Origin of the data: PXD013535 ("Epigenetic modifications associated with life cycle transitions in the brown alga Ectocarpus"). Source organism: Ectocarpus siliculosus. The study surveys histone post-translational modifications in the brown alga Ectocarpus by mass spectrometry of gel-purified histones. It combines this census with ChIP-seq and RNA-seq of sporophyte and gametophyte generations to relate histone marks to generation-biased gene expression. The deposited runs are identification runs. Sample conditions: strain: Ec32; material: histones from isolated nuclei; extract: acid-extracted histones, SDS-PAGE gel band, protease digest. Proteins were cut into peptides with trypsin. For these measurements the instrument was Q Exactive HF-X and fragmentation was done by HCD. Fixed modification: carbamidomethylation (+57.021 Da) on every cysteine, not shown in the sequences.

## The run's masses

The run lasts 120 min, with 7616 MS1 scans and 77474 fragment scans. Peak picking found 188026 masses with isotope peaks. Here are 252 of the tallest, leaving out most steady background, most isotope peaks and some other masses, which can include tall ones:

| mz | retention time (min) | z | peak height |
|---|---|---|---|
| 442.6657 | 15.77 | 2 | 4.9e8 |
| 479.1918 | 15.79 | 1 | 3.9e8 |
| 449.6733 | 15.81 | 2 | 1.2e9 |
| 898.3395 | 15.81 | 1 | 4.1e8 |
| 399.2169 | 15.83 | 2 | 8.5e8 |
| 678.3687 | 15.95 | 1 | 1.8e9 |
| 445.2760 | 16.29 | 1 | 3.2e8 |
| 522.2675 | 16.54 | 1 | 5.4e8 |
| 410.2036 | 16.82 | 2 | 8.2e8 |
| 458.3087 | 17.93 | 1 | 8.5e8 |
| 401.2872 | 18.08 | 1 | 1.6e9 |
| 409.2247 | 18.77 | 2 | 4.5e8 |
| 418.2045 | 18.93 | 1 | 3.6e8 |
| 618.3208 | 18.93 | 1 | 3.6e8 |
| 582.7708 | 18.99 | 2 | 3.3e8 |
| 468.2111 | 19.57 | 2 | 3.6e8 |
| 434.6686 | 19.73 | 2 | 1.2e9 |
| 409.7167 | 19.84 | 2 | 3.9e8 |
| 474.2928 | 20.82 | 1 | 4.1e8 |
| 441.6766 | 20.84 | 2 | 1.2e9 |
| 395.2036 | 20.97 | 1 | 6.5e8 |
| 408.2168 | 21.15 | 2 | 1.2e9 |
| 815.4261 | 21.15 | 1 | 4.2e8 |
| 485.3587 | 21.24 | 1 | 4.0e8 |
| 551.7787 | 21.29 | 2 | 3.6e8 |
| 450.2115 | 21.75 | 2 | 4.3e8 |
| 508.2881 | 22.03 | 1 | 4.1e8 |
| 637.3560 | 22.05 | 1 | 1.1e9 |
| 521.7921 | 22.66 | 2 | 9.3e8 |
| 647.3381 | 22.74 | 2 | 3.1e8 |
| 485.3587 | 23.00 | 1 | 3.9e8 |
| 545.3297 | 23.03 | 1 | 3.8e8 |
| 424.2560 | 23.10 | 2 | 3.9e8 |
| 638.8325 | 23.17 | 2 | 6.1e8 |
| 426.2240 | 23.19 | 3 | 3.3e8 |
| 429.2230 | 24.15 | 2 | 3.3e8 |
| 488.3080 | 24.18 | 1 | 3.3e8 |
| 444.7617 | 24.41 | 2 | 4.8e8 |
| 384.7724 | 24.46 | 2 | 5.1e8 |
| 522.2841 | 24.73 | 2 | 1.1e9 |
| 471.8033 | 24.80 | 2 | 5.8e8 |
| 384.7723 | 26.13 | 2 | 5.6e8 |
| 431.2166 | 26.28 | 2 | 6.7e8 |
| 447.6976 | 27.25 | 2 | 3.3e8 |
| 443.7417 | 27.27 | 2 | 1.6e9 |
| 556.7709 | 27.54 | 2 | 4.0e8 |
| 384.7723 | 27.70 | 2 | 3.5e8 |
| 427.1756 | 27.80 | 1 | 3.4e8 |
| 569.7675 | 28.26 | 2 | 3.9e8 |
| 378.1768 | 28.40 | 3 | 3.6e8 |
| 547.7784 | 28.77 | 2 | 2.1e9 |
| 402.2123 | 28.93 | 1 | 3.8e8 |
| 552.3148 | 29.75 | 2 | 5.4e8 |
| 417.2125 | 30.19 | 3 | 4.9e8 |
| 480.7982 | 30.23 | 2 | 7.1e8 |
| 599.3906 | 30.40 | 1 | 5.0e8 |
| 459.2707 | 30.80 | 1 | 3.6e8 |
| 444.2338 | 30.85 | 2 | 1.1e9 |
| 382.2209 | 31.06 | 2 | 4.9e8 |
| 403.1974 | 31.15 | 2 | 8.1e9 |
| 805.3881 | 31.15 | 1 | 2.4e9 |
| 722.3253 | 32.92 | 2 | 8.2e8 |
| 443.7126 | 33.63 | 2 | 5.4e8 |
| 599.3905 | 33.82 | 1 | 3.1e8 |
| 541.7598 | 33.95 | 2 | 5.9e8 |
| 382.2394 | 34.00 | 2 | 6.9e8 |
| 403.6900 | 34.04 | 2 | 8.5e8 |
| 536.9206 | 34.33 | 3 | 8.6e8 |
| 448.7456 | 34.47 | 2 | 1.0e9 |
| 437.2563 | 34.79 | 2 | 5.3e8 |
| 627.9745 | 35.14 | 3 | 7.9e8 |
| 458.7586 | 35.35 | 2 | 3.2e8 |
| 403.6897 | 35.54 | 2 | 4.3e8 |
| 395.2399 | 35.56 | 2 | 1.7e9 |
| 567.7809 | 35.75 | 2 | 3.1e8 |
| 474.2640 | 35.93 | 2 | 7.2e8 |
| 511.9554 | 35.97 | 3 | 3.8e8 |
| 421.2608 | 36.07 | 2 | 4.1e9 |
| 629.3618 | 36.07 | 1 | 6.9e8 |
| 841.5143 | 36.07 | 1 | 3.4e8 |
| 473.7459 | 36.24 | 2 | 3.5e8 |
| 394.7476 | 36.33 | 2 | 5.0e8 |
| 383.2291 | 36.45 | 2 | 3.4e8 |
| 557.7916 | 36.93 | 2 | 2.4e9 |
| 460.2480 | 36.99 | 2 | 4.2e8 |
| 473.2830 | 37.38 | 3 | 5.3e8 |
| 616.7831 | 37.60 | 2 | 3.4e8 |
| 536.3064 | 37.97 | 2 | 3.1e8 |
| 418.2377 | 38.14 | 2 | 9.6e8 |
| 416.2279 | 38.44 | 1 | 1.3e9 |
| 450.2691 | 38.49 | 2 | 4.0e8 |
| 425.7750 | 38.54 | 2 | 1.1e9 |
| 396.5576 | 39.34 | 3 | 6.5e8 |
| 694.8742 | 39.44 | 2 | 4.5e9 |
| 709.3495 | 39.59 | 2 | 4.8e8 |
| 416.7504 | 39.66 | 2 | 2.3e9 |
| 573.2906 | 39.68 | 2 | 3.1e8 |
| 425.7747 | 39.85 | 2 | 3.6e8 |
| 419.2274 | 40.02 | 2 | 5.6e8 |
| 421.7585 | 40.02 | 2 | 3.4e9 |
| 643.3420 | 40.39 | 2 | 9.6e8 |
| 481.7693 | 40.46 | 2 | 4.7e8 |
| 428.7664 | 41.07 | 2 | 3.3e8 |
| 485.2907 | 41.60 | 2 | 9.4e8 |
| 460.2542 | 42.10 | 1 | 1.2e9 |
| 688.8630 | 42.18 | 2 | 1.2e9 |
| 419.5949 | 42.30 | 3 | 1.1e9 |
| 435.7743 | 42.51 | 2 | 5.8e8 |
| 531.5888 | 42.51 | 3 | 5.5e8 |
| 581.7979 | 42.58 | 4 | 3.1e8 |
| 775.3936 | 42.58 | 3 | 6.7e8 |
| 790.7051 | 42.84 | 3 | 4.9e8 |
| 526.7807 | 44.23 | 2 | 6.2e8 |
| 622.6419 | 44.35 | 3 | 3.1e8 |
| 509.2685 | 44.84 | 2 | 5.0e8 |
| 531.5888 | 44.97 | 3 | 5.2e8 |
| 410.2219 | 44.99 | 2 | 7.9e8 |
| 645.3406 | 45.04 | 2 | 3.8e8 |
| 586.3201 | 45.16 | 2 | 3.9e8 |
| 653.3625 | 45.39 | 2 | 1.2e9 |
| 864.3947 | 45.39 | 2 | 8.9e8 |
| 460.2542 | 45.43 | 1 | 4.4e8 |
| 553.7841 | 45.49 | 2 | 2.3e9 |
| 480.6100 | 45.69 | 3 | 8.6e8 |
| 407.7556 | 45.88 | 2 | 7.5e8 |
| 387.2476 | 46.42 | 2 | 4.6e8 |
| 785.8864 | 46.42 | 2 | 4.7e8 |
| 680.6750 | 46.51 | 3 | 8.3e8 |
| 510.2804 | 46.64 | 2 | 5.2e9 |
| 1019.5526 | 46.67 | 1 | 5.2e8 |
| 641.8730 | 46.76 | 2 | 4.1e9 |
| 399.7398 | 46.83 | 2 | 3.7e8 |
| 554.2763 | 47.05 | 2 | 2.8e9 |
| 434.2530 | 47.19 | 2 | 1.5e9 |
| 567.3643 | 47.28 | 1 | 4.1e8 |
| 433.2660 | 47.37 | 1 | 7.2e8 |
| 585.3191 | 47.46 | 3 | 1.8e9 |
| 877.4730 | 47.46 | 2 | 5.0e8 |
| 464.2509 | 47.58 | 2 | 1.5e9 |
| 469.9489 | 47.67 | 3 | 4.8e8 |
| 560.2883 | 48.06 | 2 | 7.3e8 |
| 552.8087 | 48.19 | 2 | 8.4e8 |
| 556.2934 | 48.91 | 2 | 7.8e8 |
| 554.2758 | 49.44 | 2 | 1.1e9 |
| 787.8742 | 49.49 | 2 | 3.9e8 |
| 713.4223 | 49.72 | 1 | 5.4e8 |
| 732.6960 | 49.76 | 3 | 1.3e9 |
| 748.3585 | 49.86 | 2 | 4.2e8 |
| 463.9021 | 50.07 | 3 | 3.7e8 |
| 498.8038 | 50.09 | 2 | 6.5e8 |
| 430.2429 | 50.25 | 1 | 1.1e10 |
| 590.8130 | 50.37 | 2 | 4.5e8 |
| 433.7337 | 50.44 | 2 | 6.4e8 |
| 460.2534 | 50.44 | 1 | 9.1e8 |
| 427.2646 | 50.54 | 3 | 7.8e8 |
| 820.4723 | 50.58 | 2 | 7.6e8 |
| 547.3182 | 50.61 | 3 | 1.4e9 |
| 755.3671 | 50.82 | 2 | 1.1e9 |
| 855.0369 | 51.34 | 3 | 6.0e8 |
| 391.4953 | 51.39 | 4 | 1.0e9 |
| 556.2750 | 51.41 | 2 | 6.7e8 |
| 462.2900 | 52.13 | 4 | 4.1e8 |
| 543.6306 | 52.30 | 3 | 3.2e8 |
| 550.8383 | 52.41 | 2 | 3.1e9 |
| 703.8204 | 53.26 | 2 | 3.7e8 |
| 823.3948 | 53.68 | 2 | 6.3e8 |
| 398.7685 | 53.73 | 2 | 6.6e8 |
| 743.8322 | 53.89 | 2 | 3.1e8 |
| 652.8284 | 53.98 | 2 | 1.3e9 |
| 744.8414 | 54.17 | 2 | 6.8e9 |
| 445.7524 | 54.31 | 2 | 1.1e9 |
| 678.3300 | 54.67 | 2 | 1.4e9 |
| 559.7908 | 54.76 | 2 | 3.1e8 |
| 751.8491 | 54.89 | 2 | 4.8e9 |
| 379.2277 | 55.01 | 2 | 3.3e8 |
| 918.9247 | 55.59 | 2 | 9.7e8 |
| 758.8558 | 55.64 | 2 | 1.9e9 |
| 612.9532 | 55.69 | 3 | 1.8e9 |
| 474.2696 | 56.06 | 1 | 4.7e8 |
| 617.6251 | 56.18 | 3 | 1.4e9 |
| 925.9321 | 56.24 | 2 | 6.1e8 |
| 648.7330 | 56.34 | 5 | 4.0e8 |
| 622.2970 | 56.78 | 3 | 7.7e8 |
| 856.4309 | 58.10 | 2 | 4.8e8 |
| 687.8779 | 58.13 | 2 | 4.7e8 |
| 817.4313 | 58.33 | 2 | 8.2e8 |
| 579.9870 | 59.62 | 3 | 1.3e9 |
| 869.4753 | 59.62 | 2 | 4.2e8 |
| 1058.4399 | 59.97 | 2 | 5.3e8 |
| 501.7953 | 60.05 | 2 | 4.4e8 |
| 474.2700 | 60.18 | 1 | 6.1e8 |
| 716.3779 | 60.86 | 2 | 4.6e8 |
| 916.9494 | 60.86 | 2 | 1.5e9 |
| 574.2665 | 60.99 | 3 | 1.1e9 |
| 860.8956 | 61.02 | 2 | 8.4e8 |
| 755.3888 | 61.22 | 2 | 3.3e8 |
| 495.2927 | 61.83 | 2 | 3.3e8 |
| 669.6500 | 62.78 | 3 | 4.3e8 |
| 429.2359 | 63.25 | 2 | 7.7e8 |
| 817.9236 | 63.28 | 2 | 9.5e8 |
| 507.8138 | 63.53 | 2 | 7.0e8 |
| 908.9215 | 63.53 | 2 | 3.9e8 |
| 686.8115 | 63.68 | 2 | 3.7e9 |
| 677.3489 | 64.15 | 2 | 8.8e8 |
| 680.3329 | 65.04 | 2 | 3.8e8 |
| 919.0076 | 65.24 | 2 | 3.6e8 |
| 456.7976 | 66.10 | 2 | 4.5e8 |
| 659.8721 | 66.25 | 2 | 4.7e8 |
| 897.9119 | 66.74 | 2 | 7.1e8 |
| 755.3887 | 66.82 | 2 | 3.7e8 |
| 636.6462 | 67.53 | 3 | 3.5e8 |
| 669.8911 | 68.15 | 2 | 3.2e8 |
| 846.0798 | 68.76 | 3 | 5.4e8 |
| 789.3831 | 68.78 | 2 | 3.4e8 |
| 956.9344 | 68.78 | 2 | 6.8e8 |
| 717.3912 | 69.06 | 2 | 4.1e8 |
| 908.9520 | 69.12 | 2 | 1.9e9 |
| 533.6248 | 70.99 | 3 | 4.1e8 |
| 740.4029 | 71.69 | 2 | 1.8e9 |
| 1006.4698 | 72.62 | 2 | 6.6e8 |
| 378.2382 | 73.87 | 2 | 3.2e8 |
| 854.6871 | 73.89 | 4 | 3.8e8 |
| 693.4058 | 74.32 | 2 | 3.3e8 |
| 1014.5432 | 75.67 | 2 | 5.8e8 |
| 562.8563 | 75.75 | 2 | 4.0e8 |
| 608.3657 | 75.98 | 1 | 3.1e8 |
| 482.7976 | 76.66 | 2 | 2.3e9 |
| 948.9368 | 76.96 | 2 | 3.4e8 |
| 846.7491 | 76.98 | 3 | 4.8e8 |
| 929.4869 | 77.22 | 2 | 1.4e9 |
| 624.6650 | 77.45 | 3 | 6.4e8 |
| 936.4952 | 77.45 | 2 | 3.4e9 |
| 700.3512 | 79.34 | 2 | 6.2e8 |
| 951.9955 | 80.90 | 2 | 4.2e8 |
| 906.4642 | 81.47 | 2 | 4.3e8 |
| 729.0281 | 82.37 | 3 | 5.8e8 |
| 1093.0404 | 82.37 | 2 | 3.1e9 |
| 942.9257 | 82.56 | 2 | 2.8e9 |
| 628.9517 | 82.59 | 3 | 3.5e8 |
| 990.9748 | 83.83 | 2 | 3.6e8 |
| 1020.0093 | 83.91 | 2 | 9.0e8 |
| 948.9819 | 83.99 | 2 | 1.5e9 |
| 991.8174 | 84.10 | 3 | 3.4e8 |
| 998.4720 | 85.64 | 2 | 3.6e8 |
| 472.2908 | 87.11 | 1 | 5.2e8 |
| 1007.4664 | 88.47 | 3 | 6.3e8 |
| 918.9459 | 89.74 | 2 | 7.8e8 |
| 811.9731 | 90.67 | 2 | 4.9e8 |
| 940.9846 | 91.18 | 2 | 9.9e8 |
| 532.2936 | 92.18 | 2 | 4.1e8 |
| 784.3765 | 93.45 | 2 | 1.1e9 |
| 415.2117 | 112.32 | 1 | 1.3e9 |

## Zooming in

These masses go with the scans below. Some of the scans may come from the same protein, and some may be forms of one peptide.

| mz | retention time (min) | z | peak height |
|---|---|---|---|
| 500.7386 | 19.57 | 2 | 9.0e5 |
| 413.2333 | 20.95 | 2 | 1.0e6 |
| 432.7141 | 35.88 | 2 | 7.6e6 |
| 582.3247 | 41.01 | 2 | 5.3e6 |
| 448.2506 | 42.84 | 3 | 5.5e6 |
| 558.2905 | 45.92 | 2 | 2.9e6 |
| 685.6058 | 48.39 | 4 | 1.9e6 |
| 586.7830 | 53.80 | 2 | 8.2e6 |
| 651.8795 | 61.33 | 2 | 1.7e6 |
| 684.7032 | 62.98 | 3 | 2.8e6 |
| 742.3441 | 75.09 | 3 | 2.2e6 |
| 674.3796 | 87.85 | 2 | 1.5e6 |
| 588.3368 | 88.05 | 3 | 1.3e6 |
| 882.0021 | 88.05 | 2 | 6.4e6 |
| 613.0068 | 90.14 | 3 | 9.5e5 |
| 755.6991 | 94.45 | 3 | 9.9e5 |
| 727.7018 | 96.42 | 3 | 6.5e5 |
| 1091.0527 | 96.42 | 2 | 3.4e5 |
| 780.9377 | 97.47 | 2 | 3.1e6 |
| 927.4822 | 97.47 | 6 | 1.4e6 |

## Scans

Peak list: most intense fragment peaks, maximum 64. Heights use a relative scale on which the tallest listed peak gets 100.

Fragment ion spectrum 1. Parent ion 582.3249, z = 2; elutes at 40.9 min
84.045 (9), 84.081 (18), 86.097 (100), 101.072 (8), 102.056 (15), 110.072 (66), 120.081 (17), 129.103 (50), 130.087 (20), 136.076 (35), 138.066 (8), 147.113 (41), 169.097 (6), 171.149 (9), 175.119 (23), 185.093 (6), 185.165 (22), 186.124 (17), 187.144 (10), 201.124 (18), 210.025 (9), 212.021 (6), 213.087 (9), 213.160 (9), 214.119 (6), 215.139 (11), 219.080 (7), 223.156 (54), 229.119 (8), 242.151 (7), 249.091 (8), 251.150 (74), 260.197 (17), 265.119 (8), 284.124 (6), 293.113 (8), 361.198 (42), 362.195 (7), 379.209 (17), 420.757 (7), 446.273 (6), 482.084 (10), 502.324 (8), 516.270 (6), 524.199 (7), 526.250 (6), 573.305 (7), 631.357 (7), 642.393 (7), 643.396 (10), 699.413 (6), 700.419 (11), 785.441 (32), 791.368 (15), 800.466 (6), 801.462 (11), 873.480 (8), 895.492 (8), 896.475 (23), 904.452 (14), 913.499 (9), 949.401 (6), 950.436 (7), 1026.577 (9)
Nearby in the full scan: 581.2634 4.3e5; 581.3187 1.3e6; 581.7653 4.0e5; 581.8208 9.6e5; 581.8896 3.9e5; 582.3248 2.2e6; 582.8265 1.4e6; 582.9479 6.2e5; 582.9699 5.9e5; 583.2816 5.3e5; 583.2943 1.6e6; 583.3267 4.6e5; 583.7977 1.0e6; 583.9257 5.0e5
Peptide candidates:
  HLQPADELLK: 0.99
Assigned peaks: {"y1": 147.11, "y2": 260.20, "y4": 502.32, "y7": 785.44, "y8": 913.50, "y9": 1026.58, "b2": 251.15, "b3": 379.21, "b7": 791.37, "b8": 904.45, "y1-H2O": 129.10, "y1-NH3": 130.09, "y8-H2O": 895.49, "y8-NH3": 896.48, "b3-H2O": 361.20, "a2": 223.16, "int(PA)": 169.10, "int(LQ)": 242.15, "int(PAD)": 284.12, "int(PADEL)": 526.25, "imm E-H2O": 84.05, "imm K-NH3": 84.08, "imm L/I": 86.10, "imm Q": 101.07, "imm E": 102.06, "imm H": 110.07}

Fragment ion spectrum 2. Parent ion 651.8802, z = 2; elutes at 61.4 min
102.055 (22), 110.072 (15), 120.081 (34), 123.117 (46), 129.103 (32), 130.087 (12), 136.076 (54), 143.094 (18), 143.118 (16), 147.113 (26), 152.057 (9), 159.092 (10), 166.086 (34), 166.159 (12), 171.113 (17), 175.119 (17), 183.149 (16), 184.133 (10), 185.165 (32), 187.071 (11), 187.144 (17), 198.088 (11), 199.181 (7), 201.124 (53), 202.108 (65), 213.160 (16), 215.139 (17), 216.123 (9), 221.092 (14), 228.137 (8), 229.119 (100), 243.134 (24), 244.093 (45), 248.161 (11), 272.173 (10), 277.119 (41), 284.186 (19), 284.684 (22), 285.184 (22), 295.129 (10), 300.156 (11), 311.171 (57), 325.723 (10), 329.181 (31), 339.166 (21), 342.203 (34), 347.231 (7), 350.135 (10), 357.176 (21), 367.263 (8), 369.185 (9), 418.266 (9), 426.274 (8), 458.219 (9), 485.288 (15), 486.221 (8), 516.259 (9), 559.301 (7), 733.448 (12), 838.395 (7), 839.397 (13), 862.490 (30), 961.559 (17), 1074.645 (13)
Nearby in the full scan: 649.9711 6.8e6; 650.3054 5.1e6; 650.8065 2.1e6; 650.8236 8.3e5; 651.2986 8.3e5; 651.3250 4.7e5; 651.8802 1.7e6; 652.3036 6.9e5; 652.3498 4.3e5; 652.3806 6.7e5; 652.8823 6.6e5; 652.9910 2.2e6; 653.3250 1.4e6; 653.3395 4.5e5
Peptide candidates:
  VELVETTLAVTK: 0.99
Assigned peaks: {"y1": 147.11, "y2": 248.16, "y3": 347.23, "y4": 418.27, "y7": 733.45, "y8": 862.49, "y9": 961.56, "y10": 1074.65, "b2": 229.12, "b3": 342.20, "y1-H2O": 129.10, "y1-NH3": 130.09, "a2": 201.12, "imm E": 102.06}

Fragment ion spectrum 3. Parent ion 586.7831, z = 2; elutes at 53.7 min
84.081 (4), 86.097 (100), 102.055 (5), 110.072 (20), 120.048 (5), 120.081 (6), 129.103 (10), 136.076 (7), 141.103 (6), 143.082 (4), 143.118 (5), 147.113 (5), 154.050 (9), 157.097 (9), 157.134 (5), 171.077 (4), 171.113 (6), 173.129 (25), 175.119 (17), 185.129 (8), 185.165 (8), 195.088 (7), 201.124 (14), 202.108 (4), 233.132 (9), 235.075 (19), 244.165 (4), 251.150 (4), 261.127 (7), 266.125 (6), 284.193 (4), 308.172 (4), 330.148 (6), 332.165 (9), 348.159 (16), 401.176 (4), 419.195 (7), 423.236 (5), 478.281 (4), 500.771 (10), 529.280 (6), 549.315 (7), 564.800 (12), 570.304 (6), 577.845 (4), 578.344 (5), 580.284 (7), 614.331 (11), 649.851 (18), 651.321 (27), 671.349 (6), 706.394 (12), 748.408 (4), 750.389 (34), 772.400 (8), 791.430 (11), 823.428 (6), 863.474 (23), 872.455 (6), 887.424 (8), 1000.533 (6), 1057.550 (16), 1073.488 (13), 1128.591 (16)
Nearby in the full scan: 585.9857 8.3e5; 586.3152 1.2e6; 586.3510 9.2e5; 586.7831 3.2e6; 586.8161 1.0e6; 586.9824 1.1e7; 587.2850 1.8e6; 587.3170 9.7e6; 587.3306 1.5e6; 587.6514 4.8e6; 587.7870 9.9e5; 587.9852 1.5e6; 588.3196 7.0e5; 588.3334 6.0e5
Peptide candidates:
  VGEDTTFTFR: 0.90
Assigned peaks: {"y1": 175.12, "y3": 423.24, "y4": 570.30, "y5": 671.35, "y6": 772.40, "y7": 887.42, "y9": 1073.49, "b2": 157.10, "a2": 129.10, "imm E": 102.06, "imm F": 120.08}

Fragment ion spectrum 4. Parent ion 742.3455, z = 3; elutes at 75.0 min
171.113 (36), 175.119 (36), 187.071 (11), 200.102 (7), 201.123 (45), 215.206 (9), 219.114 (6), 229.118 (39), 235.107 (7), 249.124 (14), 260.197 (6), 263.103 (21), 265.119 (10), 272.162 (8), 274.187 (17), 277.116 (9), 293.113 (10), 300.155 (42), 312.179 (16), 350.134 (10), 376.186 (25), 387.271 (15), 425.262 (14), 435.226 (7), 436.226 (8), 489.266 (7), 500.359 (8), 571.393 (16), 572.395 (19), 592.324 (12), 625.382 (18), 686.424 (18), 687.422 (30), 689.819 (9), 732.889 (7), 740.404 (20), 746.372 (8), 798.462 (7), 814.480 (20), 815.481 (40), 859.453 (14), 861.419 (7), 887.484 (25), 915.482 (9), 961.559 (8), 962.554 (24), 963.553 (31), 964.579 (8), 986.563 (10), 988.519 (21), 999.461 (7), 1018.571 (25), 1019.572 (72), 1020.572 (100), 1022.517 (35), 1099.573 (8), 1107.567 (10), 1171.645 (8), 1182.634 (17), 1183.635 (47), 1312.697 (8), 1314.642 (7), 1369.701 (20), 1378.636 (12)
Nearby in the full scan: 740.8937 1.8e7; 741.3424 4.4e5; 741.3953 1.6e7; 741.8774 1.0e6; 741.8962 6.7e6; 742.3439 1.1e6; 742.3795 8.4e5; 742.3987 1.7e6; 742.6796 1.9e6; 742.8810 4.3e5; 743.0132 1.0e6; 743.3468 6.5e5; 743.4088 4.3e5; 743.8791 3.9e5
Peptide candidates:
  VEFEDNLGDAM[Oxidation]TFDSIIHR: 0.99
Assigned peaks: {"y1": 175.12, "y2": 312.18, "y3": 425.26, "y5": 625.38, "y6": 740.40, "y7": 887.48, "y8": 988.52, "y12": 1378.64, "y12 2+": 689.82, "y13 2+": 746.37, "b2": 229.12, "b3": 376.19, "y7-H2O 2+": 435.23, "y12-CH4SO": 1314.64, "a2": 201.12, "int(FDS)": 350.13}

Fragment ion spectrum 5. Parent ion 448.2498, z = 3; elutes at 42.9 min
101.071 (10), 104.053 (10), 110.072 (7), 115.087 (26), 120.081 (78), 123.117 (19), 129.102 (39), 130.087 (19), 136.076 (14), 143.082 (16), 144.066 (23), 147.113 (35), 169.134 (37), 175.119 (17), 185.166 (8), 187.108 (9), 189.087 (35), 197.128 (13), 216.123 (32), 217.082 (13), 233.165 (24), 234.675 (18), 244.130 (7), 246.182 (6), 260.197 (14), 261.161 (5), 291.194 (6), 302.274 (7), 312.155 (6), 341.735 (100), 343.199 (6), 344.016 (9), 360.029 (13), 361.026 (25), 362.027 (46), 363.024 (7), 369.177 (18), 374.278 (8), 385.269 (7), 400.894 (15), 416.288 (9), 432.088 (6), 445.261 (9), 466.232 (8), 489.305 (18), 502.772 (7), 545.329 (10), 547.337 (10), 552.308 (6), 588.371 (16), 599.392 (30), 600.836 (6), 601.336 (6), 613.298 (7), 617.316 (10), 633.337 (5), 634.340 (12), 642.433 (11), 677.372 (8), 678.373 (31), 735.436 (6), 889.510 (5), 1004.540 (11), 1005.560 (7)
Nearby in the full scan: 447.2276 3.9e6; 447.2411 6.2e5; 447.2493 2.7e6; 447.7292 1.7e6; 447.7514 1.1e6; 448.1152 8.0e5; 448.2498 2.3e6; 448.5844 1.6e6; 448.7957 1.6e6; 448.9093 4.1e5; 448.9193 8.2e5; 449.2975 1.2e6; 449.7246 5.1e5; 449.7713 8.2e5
Peptide candidates:
  AAPVDGPFVDKVK: 0.99
Assigned peaks: {"y1": 147.11, "y2": 246.18, "y3": 374.28, "y4": 489.31, "y5": 588.37, "y6": 735.44, "y8": 889.51, "y8 2+": 445.26, "y9": 1004.54, "y9 2+": 502.77, "y10 2+": 552.31, "y11 2+": 600.84, "y11 3+": 400.89, "b2": 143.08, "y1-H2O": 129.10, "y1-NH3": 130.09, "a2": 115.09, "int(PVD)": 312.16, "int(VDK)": 343.20, "int(PVDG)": 369.18, "int(PVDGP)": 466.23, "int(PVDGPF)": 613.30, "imm F": 120.08, "y11 2+ M+1": 601.34}

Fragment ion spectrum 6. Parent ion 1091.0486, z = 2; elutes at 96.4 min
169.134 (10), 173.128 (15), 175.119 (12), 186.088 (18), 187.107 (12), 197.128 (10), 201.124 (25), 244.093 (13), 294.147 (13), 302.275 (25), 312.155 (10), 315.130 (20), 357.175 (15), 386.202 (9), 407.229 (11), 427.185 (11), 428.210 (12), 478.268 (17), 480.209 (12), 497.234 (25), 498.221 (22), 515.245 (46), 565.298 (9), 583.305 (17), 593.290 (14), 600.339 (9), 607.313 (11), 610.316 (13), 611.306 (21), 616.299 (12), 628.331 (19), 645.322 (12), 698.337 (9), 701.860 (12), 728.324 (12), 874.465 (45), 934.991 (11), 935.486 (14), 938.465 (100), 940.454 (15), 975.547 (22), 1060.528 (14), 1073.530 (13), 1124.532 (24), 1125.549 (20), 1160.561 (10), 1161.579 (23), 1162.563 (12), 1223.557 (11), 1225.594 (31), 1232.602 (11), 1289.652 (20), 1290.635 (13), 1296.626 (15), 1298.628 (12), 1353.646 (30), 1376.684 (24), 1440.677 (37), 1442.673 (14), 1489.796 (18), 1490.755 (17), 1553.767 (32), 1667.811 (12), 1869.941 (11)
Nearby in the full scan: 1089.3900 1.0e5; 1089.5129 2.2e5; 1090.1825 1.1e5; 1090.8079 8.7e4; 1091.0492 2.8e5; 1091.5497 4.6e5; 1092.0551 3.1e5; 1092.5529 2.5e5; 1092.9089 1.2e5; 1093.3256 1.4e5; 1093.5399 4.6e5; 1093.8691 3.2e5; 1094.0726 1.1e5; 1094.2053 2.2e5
Peptide candidates:
  SLANEILSGATWPSFEALM[Oxidation]K: 0.99
Assigned peaks: {"y2": 294.15, "y3": 407.23, "y4": 478.27, "y5": 607.31, "y8": 938.47, "y9": 1124.53, "y10": 1225.59, "y11": 1296.63, "y12": 1353.65, "y13": 1440.68, "y14": 1553.77, "b2": 201.12, "b4": 386.20, "b5": 515.25, "b6": 628.33, "y8-CH4SO": 874.47, "y12-CH4SO": 1289.65, "y13-CH4SO": 1376.68, "b5-H2O": 497.23, "b5-NH3": 498.22, "b6-H2O": 610.32, "b6-NH3": 611.31, "b18-H2O": 1869.94, "a2": 173.13, "int(AN)": 186.09, "int(NE)": 244.09, "int(ANE)": 315.13, "int(NEI)": 357.18, "int(LANE)": 428.21, "int(PSFEAL)": 645.32}

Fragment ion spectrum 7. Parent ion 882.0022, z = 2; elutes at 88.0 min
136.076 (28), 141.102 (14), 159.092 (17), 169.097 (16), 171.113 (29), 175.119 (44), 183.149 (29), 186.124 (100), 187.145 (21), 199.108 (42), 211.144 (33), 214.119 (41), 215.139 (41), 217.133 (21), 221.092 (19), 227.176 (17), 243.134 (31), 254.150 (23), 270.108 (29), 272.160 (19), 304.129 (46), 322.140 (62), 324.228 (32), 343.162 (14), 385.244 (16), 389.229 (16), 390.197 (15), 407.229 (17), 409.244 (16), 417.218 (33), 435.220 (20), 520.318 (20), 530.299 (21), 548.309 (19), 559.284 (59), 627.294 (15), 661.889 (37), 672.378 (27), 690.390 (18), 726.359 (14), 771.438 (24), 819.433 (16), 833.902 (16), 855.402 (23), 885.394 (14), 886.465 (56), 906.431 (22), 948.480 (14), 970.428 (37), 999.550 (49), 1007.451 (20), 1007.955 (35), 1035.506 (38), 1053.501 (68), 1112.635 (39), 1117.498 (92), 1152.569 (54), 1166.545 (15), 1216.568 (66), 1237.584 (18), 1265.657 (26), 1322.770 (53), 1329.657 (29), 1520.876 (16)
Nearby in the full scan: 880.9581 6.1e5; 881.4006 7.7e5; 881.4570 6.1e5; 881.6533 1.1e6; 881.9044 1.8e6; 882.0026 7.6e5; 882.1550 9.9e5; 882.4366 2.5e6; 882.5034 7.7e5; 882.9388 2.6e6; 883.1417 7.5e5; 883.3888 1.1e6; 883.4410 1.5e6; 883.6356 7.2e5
Peptide candidates:
  IEPTPILIDVLPGETR: 0.99
Assigned peaks: {"y1": 175.12, "y5": 559.28, "y7": 771.44, "y8": 886.47, "y9": 999.55, "y10": 1112.64, "y12": 1322.77, "y12 2+": 661.89, "y14": 1520.88, "b2": 243.13, "y8-NH3 2+": 435.22, "y10-NH3 2+": 548.31, "a2": 215.14, "int(PIL)": 324.23, "int(PTPI)": 409.24}

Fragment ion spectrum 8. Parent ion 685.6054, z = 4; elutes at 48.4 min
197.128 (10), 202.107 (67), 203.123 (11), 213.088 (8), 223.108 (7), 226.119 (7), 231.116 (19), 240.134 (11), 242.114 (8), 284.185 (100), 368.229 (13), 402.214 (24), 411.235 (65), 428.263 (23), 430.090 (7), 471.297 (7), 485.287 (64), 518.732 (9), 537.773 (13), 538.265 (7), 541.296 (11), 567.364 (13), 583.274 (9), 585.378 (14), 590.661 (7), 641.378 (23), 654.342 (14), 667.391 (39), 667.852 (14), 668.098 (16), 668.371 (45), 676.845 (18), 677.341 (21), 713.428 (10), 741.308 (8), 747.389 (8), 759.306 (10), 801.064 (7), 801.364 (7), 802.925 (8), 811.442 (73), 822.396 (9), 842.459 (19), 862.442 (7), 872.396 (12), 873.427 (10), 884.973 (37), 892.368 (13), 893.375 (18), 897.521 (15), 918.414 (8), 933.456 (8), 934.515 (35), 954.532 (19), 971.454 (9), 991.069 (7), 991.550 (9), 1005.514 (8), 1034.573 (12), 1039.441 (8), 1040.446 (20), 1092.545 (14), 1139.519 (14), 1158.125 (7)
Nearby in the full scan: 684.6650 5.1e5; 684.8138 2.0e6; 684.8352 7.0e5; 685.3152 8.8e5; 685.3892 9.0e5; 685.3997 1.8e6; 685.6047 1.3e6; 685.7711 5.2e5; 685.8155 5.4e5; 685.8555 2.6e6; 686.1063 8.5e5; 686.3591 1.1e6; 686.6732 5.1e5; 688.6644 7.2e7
Peptide candidates:
  APAGQSCSIVFPAIRPQEGRPTSNAK: 0.60
  anything else: 0.40
Assigned peaks: {"y15 2+": 811.44, "y15 3+": 541.30, "y16 2+": 884.97, "y17 2+": 934.52, "y18 2+": 991.07, "y19 2+": 1034.57, "b3": 240.13, "b8": 759.31, "b9": 872.40, "b10": 971.45, "y15-NH3 2+": 802.93, "b8-H2O": 741.31}

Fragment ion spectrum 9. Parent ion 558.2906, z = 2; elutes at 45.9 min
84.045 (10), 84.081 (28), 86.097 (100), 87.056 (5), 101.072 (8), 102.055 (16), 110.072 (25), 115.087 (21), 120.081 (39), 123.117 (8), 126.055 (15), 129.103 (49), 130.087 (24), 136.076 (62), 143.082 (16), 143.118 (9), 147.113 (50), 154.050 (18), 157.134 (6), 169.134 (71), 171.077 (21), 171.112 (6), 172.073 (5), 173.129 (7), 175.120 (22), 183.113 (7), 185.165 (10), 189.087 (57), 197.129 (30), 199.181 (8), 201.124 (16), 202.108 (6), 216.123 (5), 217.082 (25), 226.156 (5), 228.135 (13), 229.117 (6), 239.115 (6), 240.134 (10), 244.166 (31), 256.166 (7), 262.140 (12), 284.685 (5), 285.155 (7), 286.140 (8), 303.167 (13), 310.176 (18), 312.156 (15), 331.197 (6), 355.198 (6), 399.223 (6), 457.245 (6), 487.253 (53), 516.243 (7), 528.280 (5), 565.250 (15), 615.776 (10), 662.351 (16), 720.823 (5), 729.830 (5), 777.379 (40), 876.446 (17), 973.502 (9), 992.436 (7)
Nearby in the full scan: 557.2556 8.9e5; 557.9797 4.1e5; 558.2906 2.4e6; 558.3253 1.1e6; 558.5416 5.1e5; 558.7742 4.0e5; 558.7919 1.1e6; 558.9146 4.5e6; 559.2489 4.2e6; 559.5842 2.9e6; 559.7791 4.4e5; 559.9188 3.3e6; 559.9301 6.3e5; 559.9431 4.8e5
Relative to scan 5, this peptide measures about 227.16 Da lighter. The peaks in common include that scan's b2 and y1. Moved by the same mass, divided by the ion's charge: that scan's y4 to 262.14 (y2 here), y8 to 662.35 (y6 here), y9 to 777.38 (y7 here), y11 2+ to 487.25 (y9 2+ here).
Peptide candidates:
  AAPVDGPFVDK: 0.99
Assigned peaks: {"y1": 147.11, "y2": 262.14, "y5 2+": 303.17, "y6": 662.35, "y7": 777.38, "y8": 876.45, "y9": 973.50, "y9 2+": 487.25, "b2": 143.08, "b3": 240.13, "y1-H2O": 129.10, "y1-NH3": 130.09, "a2": 115.09, "int(PVD)": 312.16, "imm K-NH3": 84.08, "imm F": 120.08}

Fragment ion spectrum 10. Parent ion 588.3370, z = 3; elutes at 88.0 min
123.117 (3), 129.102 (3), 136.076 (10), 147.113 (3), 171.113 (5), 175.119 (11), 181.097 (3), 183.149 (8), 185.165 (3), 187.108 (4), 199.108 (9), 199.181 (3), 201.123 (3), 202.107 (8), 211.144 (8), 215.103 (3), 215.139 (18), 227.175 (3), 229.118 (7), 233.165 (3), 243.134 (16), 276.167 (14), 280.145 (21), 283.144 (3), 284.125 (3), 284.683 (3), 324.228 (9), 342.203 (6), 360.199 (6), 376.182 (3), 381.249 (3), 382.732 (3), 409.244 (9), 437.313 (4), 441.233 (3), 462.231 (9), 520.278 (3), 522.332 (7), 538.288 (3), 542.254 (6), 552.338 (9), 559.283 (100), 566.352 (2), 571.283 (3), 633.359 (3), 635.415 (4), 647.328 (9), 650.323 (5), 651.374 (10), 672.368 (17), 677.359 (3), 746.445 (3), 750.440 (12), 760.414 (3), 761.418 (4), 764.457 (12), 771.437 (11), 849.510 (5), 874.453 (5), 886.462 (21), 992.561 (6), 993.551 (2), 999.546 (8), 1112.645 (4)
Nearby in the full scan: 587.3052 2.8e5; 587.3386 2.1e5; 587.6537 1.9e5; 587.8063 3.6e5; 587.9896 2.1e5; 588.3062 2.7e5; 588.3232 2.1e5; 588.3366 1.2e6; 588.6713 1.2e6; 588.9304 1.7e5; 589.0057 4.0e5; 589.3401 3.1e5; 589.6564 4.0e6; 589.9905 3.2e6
The same neutral mass as scan 7, at another charge and at about the same time. The peaks in common include that scan's b2, y1, y5, y7, y8 and y9.
Peptide candidates:
  IEPTPILIDVLPGETR: 0.99
Assigned peaks: {"y1": 175.12, "y2": 276.17, "y4": 462.23, "y5": 559.28, "y5 2+": 280.15, "y6": 672.37, "y7": 771.44, "y8": 886.46, "y9": 999.55, "b2": 243.13, "b4": 441.23, "b5": 538.29, "b6": 651.37, "b7": 764.46, "b9": 992.56, "y5-NH3": 542.25, "b5-H2O": 520.28, "b6-H2O": 633.36, "b7-H2O": 746.45, "a2": 215.14, "int(PT-CO)": 171.11, "int(PT-H2O)": 181.10, "int(PI-CO)": 183.15, "int(DV-CO)": 187.11, "int(PT)": 199.11, "int(IL-CO)": 199.18, "int(ID-CO)": 201.12, "int(PI)": 211.14, "int(DV)": 215.10, "int(IL)": 227.18, "int(ID)": 229.12, "int(PGE)": 284.13, "int(PIL)": 324.23, "int(LID)": 342.20, "int(PTPI)": 409.24, "int(PILI)": 437.31, "int(PTPIL)": 522.33, "int(PILID)": 552.34, "int(PTPILI)": 635.42}

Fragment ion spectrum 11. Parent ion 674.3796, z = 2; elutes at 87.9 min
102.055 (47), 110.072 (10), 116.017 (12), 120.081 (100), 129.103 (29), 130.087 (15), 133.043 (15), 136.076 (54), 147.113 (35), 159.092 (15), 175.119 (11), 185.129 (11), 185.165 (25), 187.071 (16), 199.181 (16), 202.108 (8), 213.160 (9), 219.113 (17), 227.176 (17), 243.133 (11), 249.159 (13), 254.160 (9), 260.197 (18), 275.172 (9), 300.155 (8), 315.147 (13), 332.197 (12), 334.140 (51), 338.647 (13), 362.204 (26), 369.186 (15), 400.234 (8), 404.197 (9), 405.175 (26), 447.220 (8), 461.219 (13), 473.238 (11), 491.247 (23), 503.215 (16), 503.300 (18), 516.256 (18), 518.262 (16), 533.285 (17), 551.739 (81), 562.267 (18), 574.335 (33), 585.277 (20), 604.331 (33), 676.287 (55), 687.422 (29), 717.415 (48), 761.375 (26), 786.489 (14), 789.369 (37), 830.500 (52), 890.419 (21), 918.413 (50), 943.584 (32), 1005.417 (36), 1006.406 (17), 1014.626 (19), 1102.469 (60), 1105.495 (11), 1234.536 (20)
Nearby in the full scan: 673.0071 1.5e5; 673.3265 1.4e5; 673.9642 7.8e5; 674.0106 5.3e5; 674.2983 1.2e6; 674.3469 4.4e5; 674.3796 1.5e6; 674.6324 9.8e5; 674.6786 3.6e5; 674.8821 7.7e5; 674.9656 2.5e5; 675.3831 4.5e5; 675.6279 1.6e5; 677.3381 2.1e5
Peptide candidates:
  ADFALLLLESGAK: 0.99
Assigned peaks: {"y1": 147.11, "y3": 275.17, "y4": 362.20, "y5": 491.25, "y6": 604.33, "y7": 717.42, "y8": 830.50, "y9": 943.58, "y10": 1014.63, "b2": 187.07, "b3": 334.14, "b4": 405.18, "b5": 518.26, "y1-H2O": 129.10, "y1-NH3": 130.09, "y5-H2O": 473.24, "int(FAL)": 332.20, "imm E": 102.06, "imm F": 120.08}
Likely interfering peptide: YLFHLSGDDGEVLAGWLK, 3+, precursor 674.01. Ions: y2 260.20, y4 503.30, y5 574.34, y6 687.42, y7 786.49, b10 1105.50, b11 1234.54

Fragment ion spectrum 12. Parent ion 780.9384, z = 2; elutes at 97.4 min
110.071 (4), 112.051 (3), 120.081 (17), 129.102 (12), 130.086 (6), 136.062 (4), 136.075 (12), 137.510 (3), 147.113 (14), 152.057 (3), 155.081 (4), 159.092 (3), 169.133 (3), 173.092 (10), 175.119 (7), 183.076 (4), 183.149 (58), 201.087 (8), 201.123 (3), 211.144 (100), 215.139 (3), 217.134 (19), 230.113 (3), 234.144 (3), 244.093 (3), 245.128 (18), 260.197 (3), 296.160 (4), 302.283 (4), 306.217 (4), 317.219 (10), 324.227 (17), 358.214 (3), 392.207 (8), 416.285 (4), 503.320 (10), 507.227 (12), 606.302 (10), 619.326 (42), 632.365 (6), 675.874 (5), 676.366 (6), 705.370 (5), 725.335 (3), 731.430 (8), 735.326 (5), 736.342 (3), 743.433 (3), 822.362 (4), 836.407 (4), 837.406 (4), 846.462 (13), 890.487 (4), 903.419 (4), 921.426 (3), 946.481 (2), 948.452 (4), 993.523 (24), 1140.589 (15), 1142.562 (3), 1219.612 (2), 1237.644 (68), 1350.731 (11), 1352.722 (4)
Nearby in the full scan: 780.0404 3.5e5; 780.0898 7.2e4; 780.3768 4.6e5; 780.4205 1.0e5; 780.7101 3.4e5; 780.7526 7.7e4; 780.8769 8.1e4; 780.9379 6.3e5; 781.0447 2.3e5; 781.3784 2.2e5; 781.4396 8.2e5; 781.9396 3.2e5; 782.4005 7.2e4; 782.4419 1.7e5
Peptide candidates:
  LPLPFFDVESVGLK: 0.99
Assigned peaks: {"y1": 147.11, "y2": 260.20, "y3": 317.22, "y4": 416.29, "y5": 503.32, "y6": 632.37, "y7": 731.43, "y8": 846.46, "y9": 993.52, "y10": 1140.59, "y11": 1237.64, "y11 2+": 619.33, "y12": 1350.73, "y12 2+": 675.87, "b2": 211.14, "b3": 324.23, "y1-H2O": 129.10, "y1-NH3": 130.09, "b3-H2O": 306.22, "a2": 183.15, "int(PF-CO)": 217.13, "int(PF)": 245.13, "int(LPF)": 358.21, "imm F": 120.08}

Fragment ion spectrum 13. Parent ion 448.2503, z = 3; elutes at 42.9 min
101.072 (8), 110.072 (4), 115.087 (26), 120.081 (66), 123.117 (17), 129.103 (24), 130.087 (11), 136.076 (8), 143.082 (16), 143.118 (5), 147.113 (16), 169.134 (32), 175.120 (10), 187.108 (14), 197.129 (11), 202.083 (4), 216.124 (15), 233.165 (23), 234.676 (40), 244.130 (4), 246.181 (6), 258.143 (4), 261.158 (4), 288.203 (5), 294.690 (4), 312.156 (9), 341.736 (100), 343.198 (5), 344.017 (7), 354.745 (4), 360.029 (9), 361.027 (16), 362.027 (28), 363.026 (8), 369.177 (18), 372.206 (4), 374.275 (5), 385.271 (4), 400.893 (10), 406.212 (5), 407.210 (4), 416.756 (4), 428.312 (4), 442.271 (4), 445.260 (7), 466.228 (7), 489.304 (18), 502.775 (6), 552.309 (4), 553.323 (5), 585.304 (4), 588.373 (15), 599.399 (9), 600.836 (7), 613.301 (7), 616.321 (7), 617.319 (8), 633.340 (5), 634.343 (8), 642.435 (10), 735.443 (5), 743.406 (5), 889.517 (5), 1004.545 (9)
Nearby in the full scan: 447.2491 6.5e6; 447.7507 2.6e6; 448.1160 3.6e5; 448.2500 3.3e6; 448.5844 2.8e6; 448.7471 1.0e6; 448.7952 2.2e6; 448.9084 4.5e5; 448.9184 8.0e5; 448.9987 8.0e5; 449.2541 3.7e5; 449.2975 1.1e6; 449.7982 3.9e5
Same precursor as scan 5 and at about the same time. The peaks in common include scan 5's y6, y8, y8 2+, y9, y9 2+, y10 2+, y11 2+ and y11 3+.
Peptide candidates:
  AAPVDGPFVDKVK: 0.99
Assigned peaks: {"y1": 147.11, "y2": 246.18, "y3": 374.28, "y4": 489.30, "y5": 588.37, "y5 2+": 294.69, "y6": 735.44, "y7 2+": 416.76, "y8": 889.52, "y8 2+": 445.26, "y9": 1004.55, "y9 2+": 502.78, "y10 2+": 552.31, "y11 2+": 600.84, "y11 3+": 400.89, "b2": 143.08, "y1-H2O": 129.10, "y1-NH3": 130.09, "a2": 115.09, "int(PVD)": 312.16, "int(VDK)": 343.20, "int(PVDG)": 369.18, "int(PVDGP)": 466.23, "int(PVDGPF)": 613.30, "imm F": 120.08}

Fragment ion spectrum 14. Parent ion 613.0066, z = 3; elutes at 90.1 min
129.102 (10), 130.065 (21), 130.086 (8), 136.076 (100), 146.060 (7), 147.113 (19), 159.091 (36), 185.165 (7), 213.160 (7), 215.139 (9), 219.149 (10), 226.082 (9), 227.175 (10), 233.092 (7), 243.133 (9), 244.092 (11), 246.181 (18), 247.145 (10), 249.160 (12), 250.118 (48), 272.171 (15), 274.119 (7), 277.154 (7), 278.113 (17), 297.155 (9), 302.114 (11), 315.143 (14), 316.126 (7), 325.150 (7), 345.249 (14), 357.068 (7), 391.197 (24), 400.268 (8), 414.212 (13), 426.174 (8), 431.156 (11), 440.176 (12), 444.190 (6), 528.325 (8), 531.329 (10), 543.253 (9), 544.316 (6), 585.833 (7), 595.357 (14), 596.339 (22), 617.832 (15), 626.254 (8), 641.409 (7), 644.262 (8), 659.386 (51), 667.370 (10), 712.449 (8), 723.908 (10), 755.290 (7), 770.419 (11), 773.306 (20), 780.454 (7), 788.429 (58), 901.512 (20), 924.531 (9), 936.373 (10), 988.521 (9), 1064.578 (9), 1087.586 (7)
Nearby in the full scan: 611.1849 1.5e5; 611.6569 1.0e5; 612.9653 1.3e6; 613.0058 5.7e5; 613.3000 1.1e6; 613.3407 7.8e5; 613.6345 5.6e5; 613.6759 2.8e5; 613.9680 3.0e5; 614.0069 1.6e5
Peptide candidates:
  NYLLVFVEM[Oxidation]ALQKPR: 0.99
Assigned peaks: {"y2": 272.17, "y3": 400.27, "y4": 528.33, "y5": 641.41, "y6": 712.45, "y8": 988.52, "y9": 1087.59, "y10 2+": 617.83, "y11 2+": 667.37, "y12 2+": 723.91, "y13 2+": 780.45, "b2": 278.11, "b3": 391.20, "y8-CH4SO": 924.53, "y10-CH4SO 2+": 585.83, "a2": 250.12, "imm Y": 136.08}
Likely interfering peptide: ENVDWEYLEGAWVVK, 3+, precursor 612.97. Ions: y1 147.11, b2 244.09, y2 246.18, y3 345.25, y4 531.33, b5 644.26, y6 659.39, b6 773.31, y7 788.43, y8 901.51, b7 936.37, y9 1064.58

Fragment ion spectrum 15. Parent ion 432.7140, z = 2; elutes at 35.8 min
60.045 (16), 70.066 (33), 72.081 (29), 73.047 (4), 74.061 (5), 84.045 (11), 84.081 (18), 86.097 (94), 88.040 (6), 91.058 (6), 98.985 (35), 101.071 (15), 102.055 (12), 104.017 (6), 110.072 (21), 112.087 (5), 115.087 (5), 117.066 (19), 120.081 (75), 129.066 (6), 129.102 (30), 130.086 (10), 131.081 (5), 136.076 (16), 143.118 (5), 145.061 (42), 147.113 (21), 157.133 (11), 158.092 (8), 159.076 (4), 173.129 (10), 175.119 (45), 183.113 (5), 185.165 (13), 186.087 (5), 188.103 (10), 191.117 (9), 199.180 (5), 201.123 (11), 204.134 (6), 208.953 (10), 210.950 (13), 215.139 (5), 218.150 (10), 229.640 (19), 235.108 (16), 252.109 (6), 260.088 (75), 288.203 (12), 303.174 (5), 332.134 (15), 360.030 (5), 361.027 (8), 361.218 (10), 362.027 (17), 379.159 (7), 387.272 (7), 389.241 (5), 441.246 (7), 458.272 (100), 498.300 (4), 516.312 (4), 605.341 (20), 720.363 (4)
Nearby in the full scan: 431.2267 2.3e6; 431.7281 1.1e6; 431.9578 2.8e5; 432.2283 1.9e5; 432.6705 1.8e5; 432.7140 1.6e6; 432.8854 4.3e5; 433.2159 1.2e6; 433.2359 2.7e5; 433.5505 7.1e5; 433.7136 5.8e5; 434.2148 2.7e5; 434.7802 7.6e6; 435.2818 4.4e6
Peptide candidates:
  SGDFPSVR: 0.99
Assigned peaks: {"y1": 175.12, "y3": 361.22, "y4": 458.27, "y4 2+": 229.64, "y5": 605.34, "y5 2+": 303.17, "y6": 720.36, "b2": 145.06, "b3": 260.09, "y1-NH3": 158.09, "y4-NH3": 441.25, "a1": 60.05, "a2": 117.07, "imm P": 70.07, "imm V": 72.08, "imm D": 88.04, "imm R-NH3": 112.09, "imm F": 120.08}

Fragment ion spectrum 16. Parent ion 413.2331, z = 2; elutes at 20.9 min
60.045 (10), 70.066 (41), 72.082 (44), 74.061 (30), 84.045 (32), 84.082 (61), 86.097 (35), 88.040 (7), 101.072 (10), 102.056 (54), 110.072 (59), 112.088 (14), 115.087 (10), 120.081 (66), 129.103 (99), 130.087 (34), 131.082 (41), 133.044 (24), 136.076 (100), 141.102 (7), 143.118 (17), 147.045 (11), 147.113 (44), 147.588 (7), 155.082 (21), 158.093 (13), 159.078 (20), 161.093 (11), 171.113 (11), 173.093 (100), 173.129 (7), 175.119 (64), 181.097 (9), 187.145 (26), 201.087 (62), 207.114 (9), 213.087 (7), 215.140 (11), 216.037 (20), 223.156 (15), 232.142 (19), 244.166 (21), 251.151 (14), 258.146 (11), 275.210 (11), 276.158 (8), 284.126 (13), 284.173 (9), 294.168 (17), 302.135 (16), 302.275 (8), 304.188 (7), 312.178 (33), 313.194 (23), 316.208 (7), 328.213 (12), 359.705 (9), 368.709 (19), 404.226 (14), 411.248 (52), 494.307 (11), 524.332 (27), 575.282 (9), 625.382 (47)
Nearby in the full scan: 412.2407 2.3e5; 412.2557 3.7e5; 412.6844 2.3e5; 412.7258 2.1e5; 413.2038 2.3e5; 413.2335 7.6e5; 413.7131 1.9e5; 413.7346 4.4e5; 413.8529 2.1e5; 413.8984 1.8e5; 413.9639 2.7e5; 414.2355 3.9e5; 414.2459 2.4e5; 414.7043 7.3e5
Peptide candidates:
  AETLVHR: 0.98
Assigned peaks: {"y1": 175.12, "y2": 312.18, "y3": 411.25, "y4": 524.33, "y5": 625.38, "y5 2+": 313.19, "b2": 201.09, "b3": 302.14, "y1-NH3": 158.09, "y2-H2O": 294.17, "y5-H2O 2+": 304.19, "y6-H2O 2+": 368.71, "b3-H2O": 284.13, "a2": 173.09, "precursor-H2O 2+": 404.23, "imm V": 72.08, "imm T": 74.06, "imm E-H2O": 84.05, "imm L/I": 86.10, "imm E": 102.06, "imm H": 110.07, "imm R-NH3": 112.09}

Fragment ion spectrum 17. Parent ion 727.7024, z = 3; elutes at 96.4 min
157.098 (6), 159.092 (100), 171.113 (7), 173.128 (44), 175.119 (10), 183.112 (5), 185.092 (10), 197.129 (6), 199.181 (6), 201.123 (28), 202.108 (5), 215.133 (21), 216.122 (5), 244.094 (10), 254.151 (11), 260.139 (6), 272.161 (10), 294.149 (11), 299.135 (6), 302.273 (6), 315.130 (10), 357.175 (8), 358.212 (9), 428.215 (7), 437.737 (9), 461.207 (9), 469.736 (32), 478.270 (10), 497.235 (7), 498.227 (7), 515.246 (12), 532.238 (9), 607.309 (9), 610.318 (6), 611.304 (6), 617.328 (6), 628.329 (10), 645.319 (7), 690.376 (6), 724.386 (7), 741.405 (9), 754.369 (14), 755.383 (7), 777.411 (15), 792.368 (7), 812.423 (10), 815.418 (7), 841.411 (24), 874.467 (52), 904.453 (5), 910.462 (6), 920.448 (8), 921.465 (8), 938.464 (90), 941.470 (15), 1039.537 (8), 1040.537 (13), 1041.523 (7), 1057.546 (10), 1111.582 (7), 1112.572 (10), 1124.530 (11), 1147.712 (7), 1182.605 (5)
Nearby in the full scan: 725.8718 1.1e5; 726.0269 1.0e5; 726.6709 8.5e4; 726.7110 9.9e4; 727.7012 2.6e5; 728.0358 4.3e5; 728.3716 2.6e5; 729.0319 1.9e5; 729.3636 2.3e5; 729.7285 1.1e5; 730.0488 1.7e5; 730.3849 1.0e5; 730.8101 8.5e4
The same neutral mass as scan 6, in a different charge state and at about the same time. The peaks in common include scan 6's b2, b5, b6, y2, y4, y5, y8 and y9.
Peptide candidates:
  SLANEILSGATWPSFEALM[Oxidation]K: 0.99
Assigned peaks: {"y2": 294.15, "y4": 478.27, "y5": 607.31, "y6": 754.37, "y7": 841.41, "y8": 938.46, "y8 2+": 469.74, "y9": 1124.53, "b2": 201.12, "b3": 272.16, "b5": 515.25, "b6": 628.33, "b7": 741.41, "b11": 1057.55, "y7-CH4SO": 777.41, "y8-CH4SO": 874.47, "y8-H2O": 920.45, "y8-CH4SO 2+": 437.74, "b2-H2O": 183.11, "b3-H2O": 254.15, "b5-H2O": 497.24, "b5-NH3": 498.23, "b6-H2O": 610.32, "b6-NH3": 611.30, "b7-NH3": 724.39, "b11-H2O": 1039.54, "b11-NH3": 1040.54, "a2": 173.13, "int(PS-CO)": 157.10, "int(PS)": 185.09, "int(NE)": 244.09, "int(ANE)": 315.13, "int(NEI)": 357.18, "int(LANE)": 428.22, "int(EALM[Oxidation])": 461.21, "int(PSFEA)": 532.24, "int(PSFEAL)": 645.32, "imm W": 159.09}

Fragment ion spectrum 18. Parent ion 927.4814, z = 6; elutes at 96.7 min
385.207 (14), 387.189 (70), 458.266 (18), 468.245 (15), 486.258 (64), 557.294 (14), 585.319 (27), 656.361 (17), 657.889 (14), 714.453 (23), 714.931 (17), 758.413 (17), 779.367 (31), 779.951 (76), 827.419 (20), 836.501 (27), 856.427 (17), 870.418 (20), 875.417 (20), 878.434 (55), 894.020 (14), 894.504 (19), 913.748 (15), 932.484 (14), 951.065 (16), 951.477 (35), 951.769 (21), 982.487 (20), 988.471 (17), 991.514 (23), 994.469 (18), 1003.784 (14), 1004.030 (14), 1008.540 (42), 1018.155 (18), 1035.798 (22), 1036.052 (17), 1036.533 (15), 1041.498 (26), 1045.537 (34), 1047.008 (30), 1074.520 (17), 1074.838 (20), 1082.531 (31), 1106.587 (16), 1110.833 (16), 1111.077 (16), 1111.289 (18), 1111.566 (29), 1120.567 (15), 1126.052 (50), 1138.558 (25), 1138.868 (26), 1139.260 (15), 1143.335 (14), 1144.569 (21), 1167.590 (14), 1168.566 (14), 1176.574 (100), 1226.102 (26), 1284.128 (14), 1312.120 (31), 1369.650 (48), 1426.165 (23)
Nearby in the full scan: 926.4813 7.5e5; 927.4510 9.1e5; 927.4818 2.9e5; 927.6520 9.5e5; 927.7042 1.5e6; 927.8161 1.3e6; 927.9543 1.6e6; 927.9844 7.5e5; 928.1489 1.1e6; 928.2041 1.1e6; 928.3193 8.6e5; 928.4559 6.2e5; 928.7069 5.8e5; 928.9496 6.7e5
Peptide candidates: no reliable match

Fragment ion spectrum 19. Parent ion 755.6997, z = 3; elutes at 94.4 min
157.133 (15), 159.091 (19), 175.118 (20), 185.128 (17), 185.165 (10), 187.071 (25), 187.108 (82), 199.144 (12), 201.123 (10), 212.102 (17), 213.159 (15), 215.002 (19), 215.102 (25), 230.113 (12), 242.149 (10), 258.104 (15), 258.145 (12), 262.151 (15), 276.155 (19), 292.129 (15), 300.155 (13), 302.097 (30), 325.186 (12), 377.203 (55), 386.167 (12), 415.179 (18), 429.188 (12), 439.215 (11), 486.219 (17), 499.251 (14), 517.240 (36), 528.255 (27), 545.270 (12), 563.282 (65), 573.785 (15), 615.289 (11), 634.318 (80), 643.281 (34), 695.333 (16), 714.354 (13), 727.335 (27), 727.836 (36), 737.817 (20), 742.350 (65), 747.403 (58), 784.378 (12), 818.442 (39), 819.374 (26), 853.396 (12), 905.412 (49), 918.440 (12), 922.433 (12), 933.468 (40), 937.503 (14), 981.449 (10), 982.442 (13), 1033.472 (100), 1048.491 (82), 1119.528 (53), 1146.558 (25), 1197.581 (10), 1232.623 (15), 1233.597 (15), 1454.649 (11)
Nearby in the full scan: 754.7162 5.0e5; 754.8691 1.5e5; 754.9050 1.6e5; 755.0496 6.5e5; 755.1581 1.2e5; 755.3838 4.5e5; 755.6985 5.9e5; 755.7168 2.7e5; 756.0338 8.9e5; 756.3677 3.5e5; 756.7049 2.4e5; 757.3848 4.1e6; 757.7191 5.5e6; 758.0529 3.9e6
Peptide candidates:
  DVYQHVYQLADDALAWTEK: 0.99
Assigned peaks: {"y2": 276.16, "y3": 377.20, "y4": 563.28, "y5": 634.32, "y6": 747.40, "y7": 818.44, "y8": 933.47, "y9": 1048.49, "y10": 1119.53, "y11": 1232.62, "b2": 215.10, "b5": 643.28, "b6": 742.35, "b7": 905.41, "b8": 1033.47, "b8 2+": 517.24, "b9": 1146.56, "b9 2+": 573.79, "y2-H2O": 258.15, "y4-H2O": 545.27, "a2": 187.11, "a5": 615.29, "a6": 714.35, "int(LA-CO)": 157.13, "int(LA)": 185.13, "int(AD)": 187.07, "int(QL)": 242.15, "int(YQ)": 292.13, "int(LAD)": 300.16, "int(ADD)": 302.10, "int(LADD)": 415.18, "int(YQH)": 429.19, "int(VYQH)": 528.26, "imm W": 159.09}

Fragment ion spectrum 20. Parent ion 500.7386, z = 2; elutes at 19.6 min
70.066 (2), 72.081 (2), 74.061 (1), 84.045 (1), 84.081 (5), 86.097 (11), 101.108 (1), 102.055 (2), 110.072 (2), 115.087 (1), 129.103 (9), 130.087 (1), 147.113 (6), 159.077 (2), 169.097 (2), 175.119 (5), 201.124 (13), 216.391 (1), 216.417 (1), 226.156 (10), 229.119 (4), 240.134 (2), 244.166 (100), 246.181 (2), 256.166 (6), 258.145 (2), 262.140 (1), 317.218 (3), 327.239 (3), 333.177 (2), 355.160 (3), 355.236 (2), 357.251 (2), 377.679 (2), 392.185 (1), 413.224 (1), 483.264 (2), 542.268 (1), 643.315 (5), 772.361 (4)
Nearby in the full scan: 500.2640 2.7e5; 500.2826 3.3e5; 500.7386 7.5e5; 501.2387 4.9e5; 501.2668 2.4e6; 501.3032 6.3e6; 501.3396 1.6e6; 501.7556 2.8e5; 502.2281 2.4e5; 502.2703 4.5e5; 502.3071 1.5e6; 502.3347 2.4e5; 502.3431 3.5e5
Peptide candidates:
  DLETEHTR: 0.99
Assigned peaks: {"y1": 175.12, "y3": 413.22, "y4": 542.27, "y5": 643.32, "y6": 772.36, "b2": 229.12, "y6-H2O 2+": 377.68, "a2": 201.12, "imm T": 74.06, "imm E-H2O": 84.05, "imm L/I": 86.10, "imm E": 102.06, "imm H": 110.07}

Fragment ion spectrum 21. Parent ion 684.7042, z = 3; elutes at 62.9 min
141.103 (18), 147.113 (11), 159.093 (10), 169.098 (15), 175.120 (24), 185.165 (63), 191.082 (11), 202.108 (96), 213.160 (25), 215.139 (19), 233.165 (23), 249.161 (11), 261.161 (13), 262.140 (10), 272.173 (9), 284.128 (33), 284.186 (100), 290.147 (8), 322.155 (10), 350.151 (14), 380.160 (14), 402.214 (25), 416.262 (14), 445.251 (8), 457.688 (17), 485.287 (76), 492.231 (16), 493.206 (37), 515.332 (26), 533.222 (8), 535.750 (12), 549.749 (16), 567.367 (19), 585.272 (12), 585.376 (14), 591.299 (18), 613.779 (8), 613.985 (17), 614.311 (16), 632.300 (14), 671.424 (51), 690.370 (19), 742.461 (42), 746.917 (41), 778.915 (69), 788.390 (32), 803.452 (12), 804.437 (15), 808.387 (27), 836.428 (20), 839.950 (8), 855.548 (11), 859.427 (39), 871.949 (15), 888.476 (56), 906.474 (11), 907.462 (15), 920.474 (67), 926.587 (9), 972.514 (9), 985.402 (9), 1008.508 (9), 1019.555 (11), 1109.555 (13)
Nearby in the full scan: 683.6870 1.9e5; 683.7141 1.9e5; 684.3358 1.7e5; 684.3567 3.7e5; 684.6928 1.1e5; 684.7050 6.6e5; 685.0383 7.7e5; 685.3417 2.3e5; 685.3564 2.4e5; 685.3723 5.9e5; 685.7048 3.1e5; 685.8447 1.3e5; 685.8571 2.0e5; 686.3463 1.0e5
Peptide candidates:
  IVPADPDRM[Oxidation]DALAGVVLQR: 0.99
Assigned peaks: {"y1": 175.12, "y3": 416.26, "y4": 515.33, "y6": 671.42, "y7": 742.46, "y8": 855.55, "y9": 926.59, "y14 2+": 778.92, "y15 2+": 836.43, "y16 2+": 871.95, "y17 2+": 920.47, "y17 3+": 613.99, "b2": 213.16, "y14-CH4SO 2+": 746.92, "y15-CH4SO 2+": 804.44, "y16-CH4SO 2+": 839.95, "y17-CH4SO 2+": 888.48, "a2": 185.17, "int(PAD)": 284.13}
Likely interfering peptide: ELAEGIKGDATYLVVTEDK, 3+, precursor 684.36. Ions: y1 147.11, y2 262.14, y4 492.23, y5 591.30, y6 690.37, y7 803.45

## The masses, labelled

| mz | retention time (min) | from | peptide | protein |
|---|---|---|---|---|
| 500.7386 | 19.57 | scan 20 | DLETEHTR | Uncharacterized protein (D7FSP0) |
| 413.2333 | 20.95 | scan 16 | AETLVHR | Uncharacterized protein (D7FSP0) |
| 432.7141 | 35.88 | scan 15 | SGDFPSVR | Uncharacterized protein (D7FSP0) |
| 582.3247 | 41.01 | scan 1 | HLQPADELLK | Transmembrane emp24 domain-containing protein 10 (D7FIG8) |
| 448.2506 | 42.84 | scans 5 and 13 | AAPVDGPFVDKVK | Transmembrane emp24 domain-containing protein 10 (D7FIG8) |
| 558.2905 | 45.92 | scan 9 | AAPVDGPFVDK | Transmembrane emp24 domain-containing protein 10 (D7FIG8) |
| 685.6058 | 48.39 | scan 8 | APAGQSCSIVFPAIRPQEGRPTSNAK (uncertain) | Uncharacterized protein (D7FSP0), if the peptide is right |
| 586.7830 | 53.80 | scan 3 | VGEDTTFTFR | Transmembrane emp24 domain-containing protein 10 (D7FIG8) |
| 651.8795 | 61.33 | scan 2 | VELVETTLAVTK | Transmembrane emp24 domain-containing protein 10 (D7FIG8) |
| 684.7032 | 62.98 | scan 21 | IVPADPDRM[Oxidation]DALAGVVLQR | Uncharacterized protein (D7FSP0) |
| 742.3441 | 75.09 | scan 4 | VEFEDNLGDAM[Oxidation]TFDSIIHR | Uncharacterized protein (D7FSP0) |
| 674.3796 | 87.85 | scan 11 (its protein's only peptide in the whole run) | ADFALLLLESGAK | Ankyrin (D7G1Y0) (rests on one peptide) |
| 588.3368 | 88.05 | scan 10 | IEPTPILIDVLPGETR | Transmembrane emp24 domain-containing protein 10 (D7FIG8) |
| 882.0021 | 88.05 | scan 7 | IEPTPILIDVLPGETR | Transmembrane emp24 domain-containing protein 10 (D7FIG8) |
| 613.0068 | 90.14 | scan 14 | NYLLVFVEM[Oxidation]ALQKPR | Uncharacterized protein (D7FSP0) |
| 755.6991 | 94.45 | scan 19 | DVYQHVYQLADDALAWTEK | Uncharacterized protein (D7FSP0) |
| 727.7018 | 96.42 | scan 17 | SLANEILSGATWPSFEALM[Oxidation]K | Uncharacterized protein (D7FSP0) |
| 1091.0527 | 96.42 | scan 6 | SLANEILSGATWPSFEALM[Oxidation]K | Uncharacterized protein (D7FSP0) |
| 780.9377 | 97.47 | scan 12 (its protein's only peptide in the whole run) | LPLPFFDVESVGLK | Uncharacterized protein (D7G7D0) (rests on one peptide) |
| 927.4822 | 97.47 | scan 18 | unlabelled | - |

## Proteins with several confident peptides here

- Scans 1, 2, 3, 5, 7, 9, 10 and 13: 6 peptides of Transmembrane emp24 domain-containing protein 10 (Esi_0120_0045, D7FIG8). These scans cover residues 19-34, 42-64, 114-125 and 133-142 of its 208 residues.
- Scans 4, 6, 14, 15, 16, 17, 19, 20 and 21: 8 peptides of Uncharacterized protein (Esi_0237_0023, D7FSP0). These scans cover residues 270-277, 281-287, 295-321, 399-417 and 425-478 of its 519 residues. Scan 8 may belong here too.